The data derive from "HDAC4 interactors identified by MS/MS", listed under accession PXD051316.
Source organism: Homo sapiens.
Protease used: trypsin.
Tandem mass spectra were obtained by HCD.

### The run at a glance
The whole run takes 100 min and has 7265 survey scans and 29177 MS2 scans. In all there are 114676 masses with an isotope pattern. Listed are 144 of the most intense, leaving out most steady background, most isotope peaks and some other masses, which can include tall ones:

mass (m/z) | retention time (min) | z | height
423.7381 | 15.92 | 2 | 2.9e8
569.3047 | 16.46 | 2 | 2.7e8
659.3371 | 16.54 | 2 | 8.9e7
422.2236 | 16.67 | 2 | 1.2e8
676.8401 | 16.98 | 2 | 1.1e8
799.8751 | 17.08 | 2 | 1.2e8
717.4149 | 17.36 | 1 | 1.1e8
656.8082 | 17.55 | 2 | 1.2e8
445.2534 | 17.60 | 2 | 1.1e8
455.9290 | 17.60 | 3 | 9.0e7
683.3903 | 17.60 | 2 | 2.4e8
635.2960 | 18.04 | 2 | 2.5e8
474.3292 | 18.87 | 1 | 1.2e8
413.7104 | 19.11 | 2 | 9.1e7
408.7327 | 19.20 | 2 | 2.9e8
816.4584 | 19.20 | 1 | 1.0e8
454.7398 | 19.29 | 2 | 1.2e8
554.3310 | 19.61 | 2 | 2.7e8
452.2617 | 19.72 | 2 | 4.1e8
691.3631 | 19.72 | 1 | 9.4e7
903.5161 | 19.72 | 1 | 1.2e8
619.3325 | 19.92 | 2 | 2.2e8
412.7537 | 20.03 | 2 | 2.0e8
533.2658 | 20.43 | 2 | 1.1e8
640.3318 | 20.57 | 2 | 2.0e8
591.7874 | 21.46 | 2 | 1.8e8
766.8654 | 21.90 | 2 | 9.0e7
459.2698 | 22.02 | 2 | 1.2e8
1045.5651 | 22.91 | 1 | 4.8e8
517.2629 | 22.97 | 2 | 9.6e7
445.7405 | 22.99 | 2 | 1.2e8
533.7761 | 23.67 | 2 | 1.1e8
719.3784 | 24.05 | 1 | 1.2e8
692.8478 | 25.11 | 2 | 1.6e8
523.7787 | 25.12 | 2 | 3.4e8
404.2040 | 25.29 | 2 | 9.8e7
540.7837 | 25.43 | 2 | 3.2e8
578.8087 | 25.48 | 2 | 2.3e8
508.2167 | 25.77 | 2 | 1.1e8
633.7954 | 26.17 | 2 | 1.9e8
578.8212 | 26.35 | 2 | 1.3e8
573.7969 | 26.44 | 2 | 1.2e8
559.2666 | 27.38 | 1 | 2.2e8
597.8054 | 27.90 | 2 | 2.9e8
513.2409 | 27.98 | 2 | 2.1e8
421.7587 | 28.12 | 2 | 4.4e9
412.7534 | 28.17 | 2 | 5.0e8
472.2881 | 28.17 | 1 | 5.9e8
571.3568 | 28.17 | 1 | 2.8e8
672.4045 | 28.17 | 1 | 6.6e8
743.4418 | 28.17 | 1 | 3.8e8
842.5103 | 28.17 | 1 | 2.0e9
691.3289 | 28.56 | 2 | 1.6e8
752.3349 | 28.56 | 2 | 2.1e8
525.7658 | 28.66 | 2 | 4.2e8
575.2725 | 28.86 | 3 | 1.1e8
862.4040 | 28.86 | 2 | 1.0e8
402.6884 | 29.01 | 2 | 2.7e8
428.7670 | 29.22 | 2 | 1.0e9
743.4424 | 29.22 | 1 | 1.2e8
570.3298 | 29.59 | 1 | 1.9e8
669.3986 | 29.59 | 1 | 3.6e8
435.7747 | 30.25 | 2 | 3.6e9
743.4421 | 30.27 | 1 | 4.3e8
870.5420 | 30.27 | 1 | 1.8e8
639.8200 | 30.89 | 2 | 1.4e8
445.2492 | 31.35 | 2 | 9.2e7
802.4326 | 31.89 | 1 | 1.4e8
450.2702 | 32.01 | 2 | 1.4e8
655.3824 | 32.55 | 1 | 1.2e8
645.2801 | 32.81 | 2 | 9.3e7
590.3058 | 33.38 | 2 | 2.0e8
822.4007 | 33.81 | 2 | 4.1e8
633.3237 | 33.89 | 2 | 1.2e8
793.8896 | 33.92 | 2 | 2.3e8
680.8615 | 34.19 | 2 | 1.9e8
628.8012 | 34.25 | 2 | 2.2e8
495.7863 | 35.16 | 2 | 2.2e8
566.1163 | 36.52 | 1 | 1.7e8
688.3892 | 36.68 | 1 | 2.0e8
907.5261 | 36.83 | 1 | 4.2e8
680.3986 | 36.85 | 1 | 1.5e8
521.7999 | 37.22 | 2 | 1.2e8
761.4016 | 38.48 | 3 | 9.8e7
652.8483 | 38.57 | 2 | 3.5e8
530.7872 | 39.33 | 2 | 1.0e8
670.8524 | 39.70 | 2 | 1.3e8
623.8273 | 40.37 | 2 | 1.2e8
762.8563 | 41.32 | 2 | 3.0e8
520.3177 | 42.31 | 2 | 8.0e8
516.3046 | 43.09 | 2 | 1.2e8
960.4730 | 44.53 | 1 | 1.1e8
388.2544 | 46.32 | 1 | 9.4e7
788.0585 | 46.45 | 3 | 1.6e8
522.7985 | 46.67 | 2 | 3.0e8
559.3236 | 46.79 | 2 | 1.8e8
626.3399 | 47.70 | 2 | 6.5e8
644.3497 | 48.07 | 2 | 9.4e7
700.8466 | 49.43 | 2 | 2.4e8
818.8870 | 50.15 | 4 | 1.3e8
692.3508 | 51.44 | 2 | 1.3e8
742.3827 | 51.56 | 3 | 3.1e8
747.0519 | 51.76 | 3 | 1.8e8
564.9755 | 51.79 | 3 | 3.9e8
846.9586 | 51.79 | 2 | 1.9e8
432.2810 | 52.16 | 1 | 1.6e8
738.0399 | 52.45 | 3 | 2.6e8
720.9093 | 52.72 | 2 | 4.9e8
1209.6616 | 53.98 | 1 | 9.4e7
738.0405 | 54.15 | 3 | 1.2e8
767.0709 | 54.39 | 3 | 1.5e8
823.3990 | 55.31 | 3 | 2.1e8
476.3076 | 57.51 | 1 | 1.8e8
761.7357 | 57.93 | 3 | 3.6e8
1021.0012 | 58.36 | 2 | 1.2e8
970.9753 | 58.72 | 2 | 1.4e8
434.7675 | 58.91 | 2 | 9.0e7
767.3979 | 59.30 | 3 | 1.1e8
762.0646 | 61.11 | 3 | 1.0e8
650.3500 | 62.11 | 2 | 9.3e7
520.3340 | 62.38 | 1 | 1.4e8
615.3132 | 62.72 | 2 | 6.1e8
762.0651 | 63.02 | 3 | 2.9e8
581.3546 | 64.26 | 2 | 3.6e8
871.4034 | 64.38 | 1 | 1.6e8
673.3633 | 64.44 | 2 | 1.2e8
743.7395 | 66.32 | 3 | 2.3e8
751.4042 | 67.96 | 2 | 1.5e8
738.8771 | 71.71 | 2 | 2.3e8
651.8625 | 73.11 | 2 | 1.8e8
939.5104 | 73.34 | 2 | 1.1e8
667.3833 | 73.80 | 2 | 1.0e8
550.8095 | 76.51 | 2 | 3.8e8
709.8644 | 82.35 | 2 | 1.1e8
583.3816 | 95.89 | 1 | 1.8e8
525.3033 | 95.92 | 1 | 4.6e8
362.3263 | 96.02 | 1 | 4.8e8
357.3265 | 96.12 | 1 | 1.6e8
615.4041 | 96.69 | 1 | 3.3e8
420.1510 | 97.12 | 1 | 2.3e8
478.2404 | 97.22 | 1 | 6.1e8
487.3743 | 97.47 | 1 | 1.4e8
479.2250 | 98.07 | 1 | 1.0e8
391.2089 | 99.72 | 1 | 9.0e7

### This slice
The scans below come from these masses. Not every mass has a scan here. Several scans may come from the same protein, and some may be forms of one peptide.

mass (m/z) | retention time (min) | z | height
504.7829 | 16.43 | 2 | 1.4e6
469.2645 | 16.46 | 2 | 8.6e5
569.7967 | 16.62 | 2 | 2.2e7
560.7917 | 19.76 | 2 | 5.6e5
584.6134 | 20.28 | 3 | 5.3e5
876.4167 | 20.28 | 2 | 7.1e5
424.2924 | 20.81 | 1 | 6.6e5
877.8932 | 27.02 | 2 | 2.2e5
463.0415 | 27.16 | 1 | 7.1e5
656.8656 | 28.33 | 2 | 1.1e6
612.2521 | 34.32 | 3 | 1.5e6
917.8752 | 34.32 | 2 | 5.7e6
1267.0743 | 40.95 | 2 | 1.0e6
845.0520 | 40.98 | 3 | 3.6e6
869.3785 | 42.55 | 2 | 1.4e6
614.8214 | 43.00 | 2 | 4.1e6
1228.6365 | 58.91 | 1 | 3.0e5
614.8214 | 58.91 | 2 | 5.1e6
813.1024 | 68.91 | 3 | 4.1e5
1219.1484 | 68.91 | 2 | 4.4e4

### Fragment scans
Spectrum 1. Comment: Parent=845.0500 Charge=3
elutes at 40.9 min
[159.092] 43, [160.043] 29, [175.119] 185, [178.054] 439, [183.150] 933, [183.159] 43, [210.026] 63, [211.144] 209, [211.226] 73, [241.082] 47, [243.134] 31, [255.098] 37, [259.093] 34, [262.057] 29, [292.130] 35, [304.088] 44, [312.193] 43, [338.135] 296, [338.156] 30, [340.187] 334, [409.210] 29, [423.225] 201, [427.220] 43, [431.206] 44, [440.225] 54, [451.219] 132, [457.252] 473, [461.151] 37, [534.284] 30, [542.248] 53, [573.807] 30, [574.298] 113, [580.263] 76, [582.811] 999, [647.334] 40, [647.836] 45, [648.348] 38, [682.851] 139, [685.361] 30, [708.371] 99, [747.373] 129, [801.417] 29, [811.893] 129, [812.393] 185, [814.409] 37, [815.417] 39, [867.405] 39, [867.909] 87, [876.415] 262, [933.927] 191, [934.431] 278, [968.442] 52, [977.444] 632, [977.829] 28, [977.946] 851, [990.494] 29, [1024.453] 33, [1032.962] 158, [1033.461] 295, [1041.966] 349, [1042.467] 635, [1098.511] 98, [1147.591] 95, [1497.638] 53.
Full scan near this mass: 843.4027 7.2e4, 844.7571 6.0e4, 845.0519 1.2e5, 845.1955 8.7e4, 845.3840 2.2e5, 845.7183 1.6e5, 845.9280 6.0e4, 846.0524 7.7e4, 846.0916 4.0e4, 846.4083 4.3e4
Assignment: [Gln->pyro-Glu]-QEPIESDEEEAEPPREVEPGQR (confidence 99%)
Source protein: Histone deacetylase 4 (HDAC4, P56524)
What each peak is: 175.119 -> y1 | 457.252 -> y4 | 685.361 -> y6 | 814.409 -> y7 | 534.284 -> y9++ | 582.811 -> y10++ | 647.334 -> y11++ | 682.851 -> y12++ | 747.373 -> y13++ | 811.893 -> y14++ | 876.415 -> y15++ | 933.927 -> y16++ | 977.444 -> y17++ | 1041.966 -> y18++ | 1098.511 -> y19++ | 241.082 -> b2 | 338.135 -> b3 | 451.219 -> b4 | 580.263 -> b5 | 440.225 -> y4-NH3 | 1147.591 -> y10-NH3 | 573.807 -> y10-H2O++ | 574.298 -> y10-NH3++ | 867.405 -> y15-H2O++ | 867.909 -> y15-NH3++ | 968.442 -> y17-H2O++ | 1032.962 -> y18-H2O++ | 1033.461 -> y18-NH3++ | 423.225 -> a4 | 183.150 -> internal PI-CO | 211.144 -> internal PI | 243.134 -> internal IE | 259.093 -> internal EE | 340.187 -> internal EPI | 427.220 -> internal PIES | 461.151 -> internal ESDE | 542.248 -> internal PIESD | 708.371 -> internal PPREVE | 647.836 -> y11++ isotope | 812.393 -> y14++ isotope | 815.417 -> y7 isotope | 934.431 -> y16++ isotope | 977.946 -> y17++ isotope | 1042.467 -> y18++ isotope

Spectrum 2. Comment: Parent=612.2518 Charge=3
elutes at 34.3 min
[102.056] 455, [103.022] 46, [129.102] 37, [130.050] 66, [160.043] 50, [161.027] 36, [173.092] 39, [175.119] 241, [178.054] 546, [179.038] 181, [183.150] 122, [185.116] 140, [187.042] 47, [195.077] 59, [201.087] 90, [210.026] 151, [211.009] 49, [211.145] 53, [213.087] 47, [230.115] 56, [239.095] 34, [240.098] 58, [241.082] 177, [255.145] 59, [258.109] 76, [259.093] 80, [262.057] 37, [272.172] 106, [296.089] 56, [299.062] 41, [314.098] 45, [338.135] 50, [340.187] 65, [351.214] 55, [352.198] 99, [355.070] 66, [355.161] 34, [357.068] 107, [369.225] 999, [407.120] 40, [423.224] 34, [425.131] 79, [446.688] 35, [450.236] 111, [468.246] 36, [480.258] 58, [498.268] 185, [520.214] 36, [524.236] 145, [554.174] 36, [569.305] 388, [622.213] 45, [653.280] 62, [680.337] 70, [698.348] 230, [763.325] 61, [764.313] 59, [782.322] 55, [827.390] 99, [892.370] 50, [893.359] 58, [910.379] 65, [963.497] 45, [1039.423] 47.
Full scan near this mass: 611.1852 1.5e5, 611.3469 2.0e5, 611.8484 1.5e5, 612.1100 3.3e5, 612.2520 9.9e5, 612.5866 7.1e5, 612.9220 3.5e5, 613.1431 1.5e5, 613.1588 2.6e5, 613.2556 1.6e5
Assignment: QEPIES[Phospho]DEEEAEPPR (confidence 95%)
Source protein: Histone deacetylase 4 (HDAC4, P56524)
What each peak is: 175.119 -> y1 | 272.172 -> y2 | 369.225 -> y3 | 185.116 -> y3++ | 498.268 -> y4 | 569.305 -> y5 | 698.348 -> y6 | 827.390 -> y7 | 258.109 -> b2 | 355.161 -> b3 | 468.246 -> b4 | 255.145 -> y2-NH3 | 351.214 -> y3-H2O | 352.198 -> y3-NH3 | 480.258 -> y4-H2O | 680.337 -> y6-H2O | 240.098 -> b2-H2O | 241.082 -> b2-NH3 | 338.135 -> b3-NH3 | 450.236 -> b4-H2O | 910.379 -> b8-H3PO4 | 1039.423 -> b9-H3PO4 | 230.115 -> a2 | 173.092 -> internal EA-CO | 183.150 -> internal PI-CO | 201.087 -> internal EA | 211.145 -> internal PI | 259.093 -> internal EE | 340.187 -> internal EPI | 622.213 -> internal PIES[Phospho]D | 102.056 -> imm. E

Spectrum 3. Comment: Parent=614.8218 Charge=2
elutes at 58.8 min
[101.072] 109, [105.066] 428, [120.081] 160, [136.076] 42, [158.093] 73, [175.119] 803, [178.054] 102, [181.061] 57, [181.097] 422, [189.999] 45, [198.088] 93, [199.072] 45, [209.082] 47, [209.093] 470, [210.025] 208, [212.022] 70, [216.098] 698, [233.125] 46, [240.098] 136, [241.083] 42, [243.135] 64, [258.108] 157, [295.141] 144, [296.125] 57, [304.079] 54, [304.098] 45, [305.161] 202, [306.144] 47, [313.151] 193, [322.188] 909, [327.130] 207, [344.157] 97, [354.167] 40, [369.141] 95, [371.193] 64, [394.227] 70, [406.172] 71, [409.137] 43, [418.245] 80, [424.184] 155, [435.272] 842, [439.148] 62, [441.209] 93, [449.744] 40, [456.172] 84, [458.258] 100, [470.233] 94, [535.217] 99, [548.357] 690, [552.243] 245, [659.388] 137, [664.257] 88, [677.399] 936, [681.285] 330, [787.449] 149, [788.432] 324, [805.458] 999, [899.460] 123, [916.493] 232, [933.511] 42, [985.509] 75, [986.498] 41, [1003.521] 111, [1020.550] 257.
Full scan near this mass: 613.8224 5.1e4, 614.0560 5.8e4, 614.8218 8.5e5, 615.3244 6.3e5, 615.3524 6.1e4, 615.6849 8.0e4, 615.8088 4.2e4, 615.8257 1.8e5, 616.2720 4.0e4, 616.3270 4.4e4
Assignment: QPSE[Dehydrated]QELLFR (confidence 90%)
Source protein: Histone deacetylase 4 (HDAC4, P56524)
What each peak is: 175.119 -> y1 | 322.188 -> y2 | 435.272 -> y3 | 548.357 -> y4 | 677.399 -> y5 | 805.458 -> y6 | 916.493 -> y7 | 1003.521 -> y8 | 313.151 -> b3 | 424.184 -> b4 | 552.243 -> b5 | 681.285 -> b6 | 158.093 -> y1-NH3 | 305.161 -> y2-NH3 | 418.245 -> y3-NH3 | 659.388 -> y5-H2O | 787.449 -> y6-H2O | 788.432 -> y6-NH3 | 394.227 -> y6-H2O++ | 899.460 -> y7-NH3 | 449.744 -> y7-H2O++ | 985.509 -> y8-H2O | 986.498 -> y8-NH3 | 209.093 -> b2-NH3 | 295.141 -> b3-H2O | 296.125 -> b3-NH3 | 406.172 -> b4-H2O | 535.217 -> b5-NH3 | 664.257 -> b6-NH3 | 101.072 -> a1 | 181.061 -> internal SE[Dehydrated]-H2O | 199.072 -> internal SE[Dehydrated] | 240.098 -> internal E[Dehydrated]Q | 243.135 -> internal EL | 258.108 -> internal QE | 327.130 -> internal SE[Dehydrated]Q | 369.141 -> internal E[Dehydrated]QE | 371.193 -> internal QEL | 456.172 -> internal SE[Dehydrated]QE | 120.081 -> imm. F

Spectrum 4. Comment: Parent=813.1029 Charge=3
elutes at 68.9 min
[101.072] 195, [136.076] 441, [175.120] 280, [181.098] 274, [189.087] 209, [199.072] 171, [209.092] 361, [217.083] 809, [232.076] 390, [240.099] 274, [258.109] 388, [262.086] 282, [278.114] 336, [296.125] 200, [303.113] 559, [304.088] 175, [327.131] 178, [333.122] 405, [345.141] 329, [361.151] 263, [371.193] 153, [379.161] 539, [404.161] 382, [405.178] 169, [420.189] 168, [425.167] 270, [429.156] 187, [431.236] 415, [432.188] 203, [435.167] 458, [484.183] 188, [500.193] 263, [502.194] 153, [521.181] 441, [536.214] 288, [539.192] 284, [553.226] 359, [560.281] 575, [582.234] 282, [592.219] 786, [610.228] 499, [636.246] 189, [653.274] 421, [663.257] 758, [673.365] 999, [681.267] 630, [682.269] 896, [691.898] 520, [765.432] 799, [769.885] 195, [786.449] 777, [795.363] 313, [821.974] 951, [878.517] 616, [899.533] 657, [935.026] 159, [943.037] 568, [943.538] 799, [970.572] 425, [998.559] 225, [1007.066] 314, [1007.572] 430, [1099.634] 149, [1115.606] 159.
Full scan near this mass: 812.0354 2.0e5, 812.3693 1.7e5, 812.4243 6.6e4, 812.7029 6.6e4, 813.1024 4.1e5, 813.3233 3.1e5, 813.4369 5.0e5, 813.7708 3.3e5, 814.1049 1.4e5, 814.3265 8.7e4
Assignment: [Gln->pyro-Glu]-QPSEQELLFRQQALLLEQQR (confidence 99%)
Source protein: Histone deacetylase 4 (HDAC4, P56524)
What each peak is: 175.120 -> y1 | 431.236 -> y3 | 560.281 -> y4 | 673.365 -> y5 | 786.449 -> y6 | 899.533 -> y7 | 970.572 -> y8 | 691.898 -> y11++ | 765.432 -> y12++ | 821.974 -> y13++ | 878.517 -> y14++ | 943.037 -> y15++ | 1007.066 -> y16++ | 209.092 -> b2 | 296.125 -> b3 | 425.167 -> b4 | 553.226 -> b5 | 682.269 -> b6 | 769.885 -> b13++ | 998.559 -> y16-NH3++ | 278.114 -> b3-H2O | 181.098 -> a2 | 189.087 -> internal SE-CO | 199.072 -> internal SE-H2O | 217.083 -> internal SE | 240.099 -> internal EQ-H2O | 258.109 -> internal EQ | 327.131 -> internal SEQ-H2O | 345.141 -> internal SEQ | 371.193 -> internal QEL | 101.072 -> imm. Q | 943.538 -> y15++ isotope | 1007.572 -> y16++ isotope

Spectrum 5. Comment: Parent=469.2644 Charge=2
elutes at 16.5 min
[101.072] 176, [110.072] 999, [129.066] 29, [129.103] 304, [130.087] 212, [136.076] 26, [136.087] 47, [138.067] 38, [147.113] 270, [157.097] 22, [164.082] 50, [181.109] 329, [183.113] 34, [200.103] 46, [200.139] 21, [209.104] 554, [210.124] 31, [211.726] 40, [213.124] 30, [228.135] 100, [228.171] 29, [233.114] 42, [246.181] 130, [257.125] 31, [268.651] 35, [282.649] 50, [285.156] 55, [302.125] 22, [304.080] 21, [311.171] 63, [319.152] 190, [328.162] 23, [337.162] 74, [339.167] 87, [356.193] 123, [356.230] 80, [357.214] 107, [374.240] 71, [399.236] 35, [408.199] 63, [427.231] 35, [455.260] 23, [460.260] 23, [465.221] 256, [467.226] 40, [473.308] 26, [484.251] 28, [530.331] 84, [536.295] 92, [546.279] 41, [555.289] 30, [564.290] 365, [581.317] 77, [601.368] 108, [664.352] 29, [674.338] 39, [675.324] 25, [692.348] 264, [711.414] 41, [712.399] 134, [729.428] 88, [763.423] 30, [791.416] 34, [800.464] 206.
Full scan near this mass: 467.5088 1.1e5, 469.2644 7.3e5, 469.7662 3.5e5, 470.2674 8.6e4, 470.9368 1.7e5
Assignment: HAQAGVQVK (confidence 99%)
Source protein: Histone deacetylase 4 (HDAC4, P56524)
What each peak is: 147.113 -> y1 | 246.181 -> y2 | 374.240 -> y3 | 473.308 -> y4 | 530.331 -> y5 | 601.368 -> y6 | 729.428 -> y7 | 800.464 -> y8 | 209.104 -> b2 | 337.162 -> b3 | 408.199 -> b4 | 465.221 -> b5 | 233.114 -> b5++ | 564.290 -> b6 | 282.649 -> b6++ | 692.348 -> b7 | 791.416 -> b8 | 129.103 -> y1-H2O | 130.087 -> y1-NH3 | 228.171 -> y2-H2O | 356.230 -> y3-H2O | 357.214 -> y3-NH3 | 712.399 -> y7-NH3 | 319.152 -> b3-H2O | 546.279 -> b6-H2O | 674.338 -> b7-H2O | 675.324 -> b7-NH3 | 181.109 -> a2 | 536.295 -> a6 | 664.352 -> a7 | 763.423 -> a8 | 460.260 -> precursor-H2O++ | 129.066 -> internal AG | 157.097 -> internal GV | 200.103 -> internal AQ | 200.139 -> internal VQ-CO | 228.135 -> internal VQ | 257.125 -> internal QAG | 285.156 -> internal GVQ | 328.162 -> internal AQAG | 356.193 -> internal QAGV | 101.072 -> imm. Q | 110.072 -> imm. H

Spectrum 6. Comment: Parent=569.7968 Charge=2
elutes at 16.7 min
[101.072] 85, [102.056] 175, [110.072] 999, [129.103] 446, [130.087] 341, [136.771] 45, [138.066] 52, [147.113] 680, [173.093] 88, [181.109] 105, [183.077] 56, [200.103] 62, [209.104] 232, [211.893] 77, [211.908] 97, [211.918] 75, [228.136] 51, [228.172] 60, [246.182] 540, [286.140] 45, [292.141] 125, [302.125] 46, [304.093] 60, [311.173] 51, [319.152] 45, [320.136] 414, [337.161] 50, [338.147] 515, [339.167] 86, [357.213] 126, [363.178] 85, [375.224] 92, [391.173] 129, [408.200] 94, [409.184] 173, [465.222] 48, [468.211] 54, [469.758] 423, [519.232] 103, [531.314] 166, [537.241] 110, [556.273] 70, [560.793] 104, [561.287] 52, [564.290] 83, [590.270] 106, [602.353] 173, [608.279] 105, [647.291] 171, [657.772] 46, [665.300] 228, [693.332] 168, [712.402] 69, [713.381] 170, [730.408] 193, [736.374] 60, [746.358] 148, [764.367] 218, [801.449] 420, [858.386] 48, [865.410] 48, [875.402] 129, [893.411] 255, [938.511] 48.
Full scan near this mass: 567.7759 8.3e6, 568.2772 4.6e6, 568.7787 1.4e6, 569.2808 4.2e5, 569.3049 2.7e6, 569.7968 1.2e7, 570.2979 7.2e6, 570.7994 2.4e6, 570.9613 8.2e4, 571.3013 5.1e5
Compared with scan 5, the neutral mass is about 201.06 Da heavier. Recurring here: scan 5's y1 and y2. Shifted by that mass: that scan's b7 to 893.411 (b9 here).
Assignment: EAHAQAGVQ[Deamidated]VK (confidence 99%)
Source protein: Histone deacetylase 4 (HDAC4, P56524)
What each peak is: 147.113 -> y1 | 246.182 -> y2 | 375.224 -> y3 | 531.314 -> y5 | 602.353 -> y6 | 730.408 -> y7 | 801.449 -> y8 | 938.511 -> y9 | 469.758 -> y9++ | 338.147 -> b3 | 409.184 -> b4 | 537.241 -> b5 | 608.279 -> b6 | 665.300 -> b7 | 764.367 -> b8 | 893.411 -> b9 | 129.103 -> y1-H2O | 130.087 -> y1-NH3 | 228.172 -> y2-H2O | 357.213 -> y3-H2O | 713.381 -> y7-NH3 | 183.077 -> b2-H2O | 320.136 -> b3-H2O | 391.173 -> b4-H2O | 519.232 -> b5-H2O | 590.270 -> b6-H2O | 647.291 -> b7-H2O | 746.358 -> b8-H2O | 875.402 -> b9-H2O | 102.056 -> a1 | 173.093 -> a2 | 736.374 -> a8 | 560.793 -> precursor-H2O++ | 561.287 -> precursor-NH3++ | 181.109 -> internal AH-CO | 200.103 -> internal AQ | 209.104 -> internal AH | 228.136 -> internal AGV | 286.140 -> internal GVQ[Deamidated] | 337.161 -> internal HAQ | 408.200 -> internal AHAQ | 101.072 -> imm. Q | 110.072 -> imm. H

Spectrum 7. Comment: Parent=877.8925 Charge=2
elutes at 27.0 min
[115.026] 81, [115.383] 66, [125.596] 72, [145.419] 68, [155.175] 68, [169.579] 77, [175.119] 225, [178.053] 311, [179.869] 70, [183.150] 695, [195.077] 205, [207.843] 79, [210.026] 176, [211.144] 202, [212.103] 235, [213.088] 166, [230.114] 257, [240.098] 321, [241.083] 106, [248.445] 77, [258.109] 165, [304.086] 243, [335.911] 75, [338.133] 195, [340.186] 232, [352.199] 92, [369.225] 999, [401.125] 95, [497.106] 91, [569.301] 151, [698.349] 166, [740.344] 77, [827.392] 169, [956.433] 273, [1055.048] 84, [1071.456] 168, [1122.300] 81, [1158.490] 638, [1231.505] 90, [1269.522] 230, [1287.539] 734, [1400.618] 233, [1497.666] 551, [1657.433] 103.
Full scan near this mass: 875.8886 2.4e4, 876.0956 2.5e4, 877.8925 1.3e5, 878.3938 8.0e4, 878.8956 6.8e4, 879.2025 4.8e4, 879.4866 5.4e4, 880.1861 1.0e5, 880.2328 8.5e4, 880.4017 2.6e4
Against scan 2, this peptide measures about 79.96 Da lighter. The peaks in common include that scan's b2, y1, y3, y5, y6 and y7.
Assignment: QEPIESDEEEAEPPR (confidence 99%)
Source protein: Histone deacetylase 4 (HDAC4, P56524)
What each peak is: 175.119 -> y1 | 369.225 -> y3 | 569.301 -> y5 | 698.349 -> y6 | 827.392 -> y7 | 956.433 -> y8 | 1071.456 -> y9 | 1158.490 -> y10 | 1287.539 -> y11 | 1400.618 -> y12 | 1497.666 -> y13 | 258.109 -> b2 | 352.199 -> y3-NH3 | 1269.522 -> y11-H2O | 240.098 -> b2-H2O | 241.083 -> b2-NH3 | 338.133 -> b3-NH3 | 230.114 -> a2 | 183.150 -> internal PI-CO | 211.144 -> internal PI | 340.186 -> internal EPI

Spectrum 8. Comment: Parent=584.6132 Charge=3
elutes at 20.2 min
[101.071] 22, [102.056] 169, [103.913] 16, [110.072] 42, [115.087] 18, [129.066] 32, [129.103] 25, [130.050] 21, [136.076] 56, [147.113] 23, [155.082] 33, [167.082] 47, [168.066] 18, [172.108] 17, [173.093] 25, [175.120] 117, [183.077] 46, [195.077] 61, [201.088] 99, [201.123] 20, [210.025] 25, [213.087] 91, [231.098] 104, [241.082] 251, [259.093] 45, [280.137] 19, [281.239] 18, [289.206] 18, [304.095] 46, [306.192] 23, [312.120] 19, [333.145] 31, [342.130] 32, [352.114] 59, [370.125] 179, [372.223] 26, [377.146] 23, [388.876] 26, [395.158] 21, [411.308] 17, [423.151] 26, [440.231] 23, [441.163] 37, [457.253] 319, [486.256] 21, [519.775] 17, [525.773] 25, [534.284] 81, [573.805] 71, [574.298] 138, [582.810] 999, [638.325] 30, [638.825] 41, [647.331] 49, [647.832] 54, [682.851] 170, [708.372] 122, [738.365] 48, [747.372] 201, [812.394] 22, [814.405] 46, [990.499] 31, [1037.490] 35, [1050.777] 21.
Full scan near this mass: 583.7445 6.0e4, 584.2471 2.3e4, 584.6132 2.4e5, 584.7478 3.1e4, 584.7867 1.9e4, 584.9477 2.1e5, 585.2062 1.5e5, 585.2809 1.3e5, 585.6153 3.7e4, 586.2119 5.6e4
Compared with scan 1, this peptide measures about 781.31 Da lighter. The peaks in common include scan 1's y1, y4, y7, y9++, y10++, y11++, y12++ and y13++.
Assignment: EEEAEPPREVEPGQR (confidence 99%)
Source protein: Histone deacetylase 4 (HDAC4, P56524)
What each peak is: 175.120 -> y1 | 457.253 -> y4 | 814.405 -> y7 | 534.284 -> y9++ | 582.810 -> y10++ | 647.331 -> y11++ | 682.851 -> y12++ | 747.372 -> y13++ | 259.093 -> b2 | 525.773 -> y9-NH3++ | 573.805 -> y10-H2O++ | 574.298 -> y10-NH3++ | 638.325 -> y11-H2O++ | 638.825 -> y11-NH3++ | 738.365 -> y13-H2O++ | 241.082 -> b2-H2O | 370.125 -> b3-H2O | 441.163 -> b4-H2O | 102.056 -> a1 | 231.098 -> a2 | 155.082 -> internal PG | 173.093 -> internal EA-CO | 183.077 -> internal EA-H2O | 201.088 -> internal EA | 708.372 -> internal PPREVE | 101.071 -> imm. Q | 647.832 -> y11++ isotope

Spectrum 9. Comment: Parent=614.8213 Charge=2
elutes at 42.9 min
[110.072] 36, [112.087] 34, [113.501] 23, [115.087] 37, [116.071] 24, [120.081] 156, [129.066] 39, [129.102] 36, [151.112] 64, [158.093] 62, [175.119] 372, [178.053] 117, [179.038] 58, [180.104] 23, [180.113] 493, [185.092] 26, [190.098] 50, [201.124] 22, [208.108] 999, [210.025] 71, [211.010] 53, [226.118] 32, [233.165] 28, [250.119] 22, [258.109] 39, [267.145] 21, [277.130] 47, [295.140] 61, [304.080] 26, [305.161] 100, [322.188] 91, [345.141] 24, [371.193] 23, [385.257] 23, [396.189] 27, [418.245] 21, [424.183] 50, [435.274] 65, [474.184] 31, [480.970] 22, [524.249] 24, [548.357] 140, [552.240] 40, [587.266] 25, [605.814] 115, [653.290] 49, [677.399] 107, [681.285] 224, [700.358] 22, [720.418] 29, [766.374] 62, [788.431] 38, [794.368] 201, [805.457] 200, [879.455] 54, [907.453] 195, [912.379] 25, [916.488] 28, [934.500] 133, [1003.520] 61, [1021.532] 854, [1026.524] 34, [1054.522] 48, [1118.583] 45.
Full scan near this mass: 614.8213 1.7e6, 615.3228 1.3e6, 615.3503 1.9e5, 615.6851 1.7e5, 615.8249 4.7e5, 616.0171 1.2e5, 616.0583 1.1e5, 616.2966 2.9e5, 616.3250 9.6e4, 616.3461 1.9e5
Assignment: unidentified

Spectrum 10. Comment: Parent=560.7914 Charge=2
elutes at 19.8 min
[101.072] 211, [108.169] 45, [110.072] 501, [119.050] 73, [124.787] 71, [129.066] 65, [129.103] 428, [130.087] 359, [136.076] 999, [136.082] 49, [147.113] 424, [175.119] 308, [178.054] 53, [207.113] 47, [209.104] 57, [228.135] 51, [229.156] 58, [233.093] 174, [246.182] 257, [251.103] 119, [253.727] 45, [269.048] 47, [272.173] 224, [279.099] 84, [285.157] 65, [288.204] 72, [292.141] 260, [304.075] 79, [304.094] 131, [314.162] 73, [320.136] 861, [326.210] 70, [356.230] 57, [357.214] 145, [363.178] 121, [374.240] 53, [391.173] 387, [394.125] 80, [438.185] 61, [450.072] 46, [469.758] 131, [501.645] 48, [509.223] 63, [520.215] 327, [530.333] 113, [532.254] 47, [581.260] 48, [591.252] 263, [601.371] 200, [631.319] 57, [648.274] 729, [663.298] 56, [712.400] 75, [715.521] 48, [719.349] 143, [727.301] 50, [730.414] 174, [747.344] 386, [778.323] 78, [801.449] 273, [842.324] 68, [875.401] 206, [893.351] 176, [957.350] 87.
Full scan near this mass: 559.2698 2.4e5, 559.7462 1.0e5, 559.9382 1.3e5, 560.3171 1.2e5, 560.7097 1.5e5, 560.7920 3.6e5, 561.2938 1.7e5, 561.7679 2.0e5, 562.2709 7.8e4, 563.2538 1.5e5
Compared with scan 6, this peptide measures about 18.01 Da lighter. The peaks in common include scan 6's y1 and y2. Moved by the same mass: scan 6's b9 to 875.401, y7 to 712.400.
Assignment: EAHAQ[Ammonia-loss]AGVQVK (confidence 75%)
Source protein: Histone deacetylase 4 (HDAC4, P56524), if the peptide is right
What each peak is: 147.113 -> y1 | 246.182 -> y2 | 374.240 -> y3 | 530.333 -> y5 | 601.371 -> y6 | 712.400 -> y7 | 520.215 -> b5 | 591.252 -> b6 | 648.274 -> b7 | 747.344 -> b8 | 875.401 -> b9 | 129.103 -> y1-H2O | 130.087 -> y1-NH3 | 229.156 -> y2-NH3 | 356.230 -> y3-H2O | 357.214 -> y3-NH3 | 320.136 -> b3-H2O | 391.173 -> b4-H2O | 719.349 -> a8 | 129.066 -> internal AG | 209.104 -> internal AH | 228.135 -> internal VQ | 285.157 -> internal GVQ | 101.072 -> imm. Q | 110.072 -> imm. H

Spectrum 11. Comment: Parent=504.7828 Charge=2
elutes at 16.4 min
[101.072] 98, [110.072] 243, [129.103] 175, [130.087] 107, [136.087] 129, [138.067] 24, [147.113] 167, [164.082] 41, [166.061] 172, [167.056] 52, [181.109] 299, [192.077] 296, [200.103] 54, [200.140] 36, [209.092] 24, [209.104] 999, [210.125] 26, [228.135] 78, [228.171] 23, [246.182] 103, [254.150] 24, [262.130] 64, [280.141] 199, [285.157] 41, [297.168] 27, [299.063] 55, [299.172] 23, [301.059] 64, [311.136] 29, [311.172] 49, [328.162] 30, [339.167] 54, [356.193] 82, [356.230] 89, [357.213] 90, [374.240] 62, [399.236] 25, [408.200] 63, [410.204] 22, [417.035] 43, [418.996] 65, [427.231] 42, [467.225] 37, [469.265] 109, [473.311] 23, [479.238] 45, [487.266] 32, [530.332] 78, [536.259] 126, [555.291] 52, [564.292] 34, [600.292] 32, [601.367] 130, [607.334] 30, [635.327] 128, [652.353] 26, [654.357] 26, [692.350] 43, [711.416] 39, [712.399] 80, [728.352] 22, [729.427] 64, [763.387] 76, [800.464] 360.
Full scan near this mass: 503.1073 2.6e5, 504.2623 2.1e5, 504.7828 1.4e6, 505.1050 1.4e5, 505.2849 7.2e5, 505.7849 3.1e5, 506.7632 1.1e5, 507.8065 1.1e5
Relative to scan 5, this peptide measures about 71.04 Da heavier. The two peak together, so the shorter may have broken off the longer in the ion source. Recurring here: that scan's y1, y2, y3, y4, y5, y6, y7 and y8. Moved by the same mass: that scan's b2 to 280.141 (b3 here), b3 to 408.200 (b4 here), b4 to 479.238 (b5 here), b5 to 536.259 (b6 here), b6 to 635.327 (b7 here).
Assignment: AHAQAGVQVK (confidence 99%)
Source protein: Histone deacetylase 4 (HDAC4, P56524)
What each peak is: 147.113 -> y1 | 246.182 -> y2 | 374.240 -> y3 | 473.311 -> y4 | 530.332 -> y5 | 601.367 -> y6 | 729.427 -> y7 | 800.464 -> y8 | 469.265 -> y9++ | 209.104 -> b2 | 280.141 -> b3 | 408.200 -> b4 | 479.238 -> b5 | 536.259 -> b6 | 635.327 -> b7 | 763.387 -> b8 | 129.103 -> y1-H2O | 130.087 -> y1-NH3 | 228.171 -> y2-H2O | 356.230 -> y3-H2O | 357.213 -> y3-NH3 | 712.399 -> y7-NH3 | 262.130 -> b3-H2O | 181.109 -> a2 | 607.334 -> a7 | 200.103 -> internal AQ | 200.140 -> internal VQ-CO | 228.135 -> internal VQ | 285.157 -> internal GVQ | 328.162 -> internal AQAG | 356.193 -> internal QAGV | 101.072 -> imm. Q | 110.072 -> imm. H

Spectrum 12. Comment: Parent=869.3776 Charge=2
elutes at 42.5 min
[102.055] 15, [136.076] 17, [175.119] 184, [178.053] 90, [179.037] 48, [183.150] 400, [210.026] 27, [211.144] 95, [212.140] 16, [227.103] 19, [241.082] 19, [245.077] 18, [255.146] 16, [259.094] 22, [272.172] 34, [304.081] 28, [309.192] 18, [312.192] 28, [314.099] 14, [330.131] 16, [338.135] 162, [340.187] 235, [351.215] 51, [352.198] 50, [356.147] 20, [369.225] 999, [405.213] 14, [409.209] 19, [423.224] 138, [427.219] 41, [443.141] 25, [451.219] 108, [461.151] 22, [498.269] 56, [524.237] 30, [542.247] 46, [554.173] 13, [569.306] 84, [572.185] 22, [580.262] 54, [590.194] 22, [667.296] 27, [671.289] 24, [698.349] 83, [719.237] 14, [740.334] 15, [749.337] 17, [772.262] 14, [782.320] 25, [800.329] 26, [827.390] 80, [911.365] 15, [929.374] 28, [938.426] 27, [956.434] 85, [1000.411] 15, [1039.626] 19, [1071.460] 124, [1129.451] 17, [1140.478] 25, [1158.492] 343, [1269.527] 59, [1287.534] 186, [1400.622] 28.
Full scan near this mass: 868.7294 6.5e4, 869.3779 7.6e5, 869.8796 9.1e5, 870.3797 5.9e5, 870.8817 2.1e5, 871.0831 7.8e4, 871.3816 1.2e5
Compared with scan 7, the neutral mass is about 17.03 Da lighter. The peaks in common include that scan's y5, y6, y7, y8, y9, y10, y11 and y12. Shifted by that mass: scan 7's b2 to 241.082.
Assignment: [Gln->pyro-Glu]-QEPIESDEEEAEPPR (confidence 99%)
Source protein: Histone deacetylase 4 (HDAC4, P56524)
What each peak is: 175.119 -> y1 | 272.172 -> y2 | 369.225 -> y3 | 498.269 -> y4 | 569.306 -> y5 | 698.349 -> y6 | 827.390 -> y7 | 956.434 -> y8 | 1071.460 -> y9 | 1158.492 -> y10 | 1287.534 -> y11 | 1400.622 -> y12 | 749.337 -> y13++ | 241.082 -> b2 | 338.135 -> b3 | 451.219 -> b4 | 580.262 -> b5 | 667.296 -> b6 | 782.320 -> b7 | 911.365 -> b8 | 255.146 -> y2-NH3 | 351.215 -> y3-H2O | 352.198 -> y3-NH3 | 938.426 -> y8-H2O | 1140.478 -> y10-H2O | 1269.527 -> y11-H2O | 740.334 -> y13-H2O++ | 423.224 -> a4 | 183.150 -> internal PI-CO | 211.144 -> internal PI | 227.103 -> internal EP | 245.077 -> internal DE | 259.094 -> internal EE | 330.131 -> internal EEA | 340.187 -> internal EPI | 427.219 -> internal PIES | 461.151 -> internal ESDE | 542.247 -> internal PIESD | 671.289 -> internal PIESDE | 102.055 -> imm. E

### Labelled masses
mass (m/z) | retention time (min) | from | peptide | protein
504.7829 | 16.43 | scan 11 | AHAQAGVQVK | HDAC4
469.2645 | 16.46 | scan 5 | HAQAGVQVK | HDAC4
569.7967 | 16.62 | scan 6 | EAHAQAGVQ[Deamidated]VK | HDAC4
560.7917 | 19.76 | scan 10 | EAHAQ[Ammonia-loss]AGVQVK (uncertain) | HDAC4, if the peptide is right
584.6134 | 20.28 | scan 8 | EEEAEPPREVEPGQR | HDAC4
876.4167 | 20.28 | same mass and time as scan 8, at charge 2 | EEEAEPPREVEPGQR | HDAC4
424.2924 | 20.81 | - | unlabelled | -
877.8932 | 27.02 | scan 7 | QEPIESDEEEAEPPR | HDAC4
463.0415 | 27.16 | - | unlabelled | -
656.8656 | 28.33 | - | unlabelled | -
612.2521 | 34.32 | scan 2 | QEPIES[Phospho]DEEEAEPPR | HDAC4
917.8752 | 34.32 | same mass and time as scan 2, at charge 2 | QEPIES[Phospho]DEEEAEPPR | HDAC4
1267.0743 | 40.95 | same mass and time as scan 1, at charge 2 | [Gln->pyro-Glu]-QEPIESDEEEAEPPREVEPGQR | HDAC4
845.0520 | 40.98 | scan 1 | [Gln->pyro-Glu]-QEPIESDEEEAEPPREVEPGQR | HDAC4
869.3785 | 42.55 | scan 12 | [Gln->pyro-Glu]-QEPIESDEEEAEPPR | HDAC4
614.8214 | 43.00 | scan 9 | unlabelled | -
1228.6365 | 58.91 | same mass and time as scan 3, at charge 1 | QPSE[Dehydrated]QELLFR | HDAC4
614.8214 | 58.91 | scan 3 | QPSE[Dehydrated]QELLFR | HDAC4
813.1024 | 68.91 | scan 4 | [Gln->pyro-Glu]-QPSEQELLFRQQALLLEQQR | HDAC4
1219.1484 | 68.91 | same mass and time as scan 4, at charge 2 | [Gln->pyro-Glu]-QPSEQELLFRQQALLLEQQR | HDAC4

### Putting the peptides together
- Scans 1, 2, 3, 4, 5, 6, 7, 8, 11 and 12: 8 peptides of Histone deacetylase 4 (HDAC4, P56524). These scans cover residues 549-601 of its 1084 residues. Scan 10 may belong here too.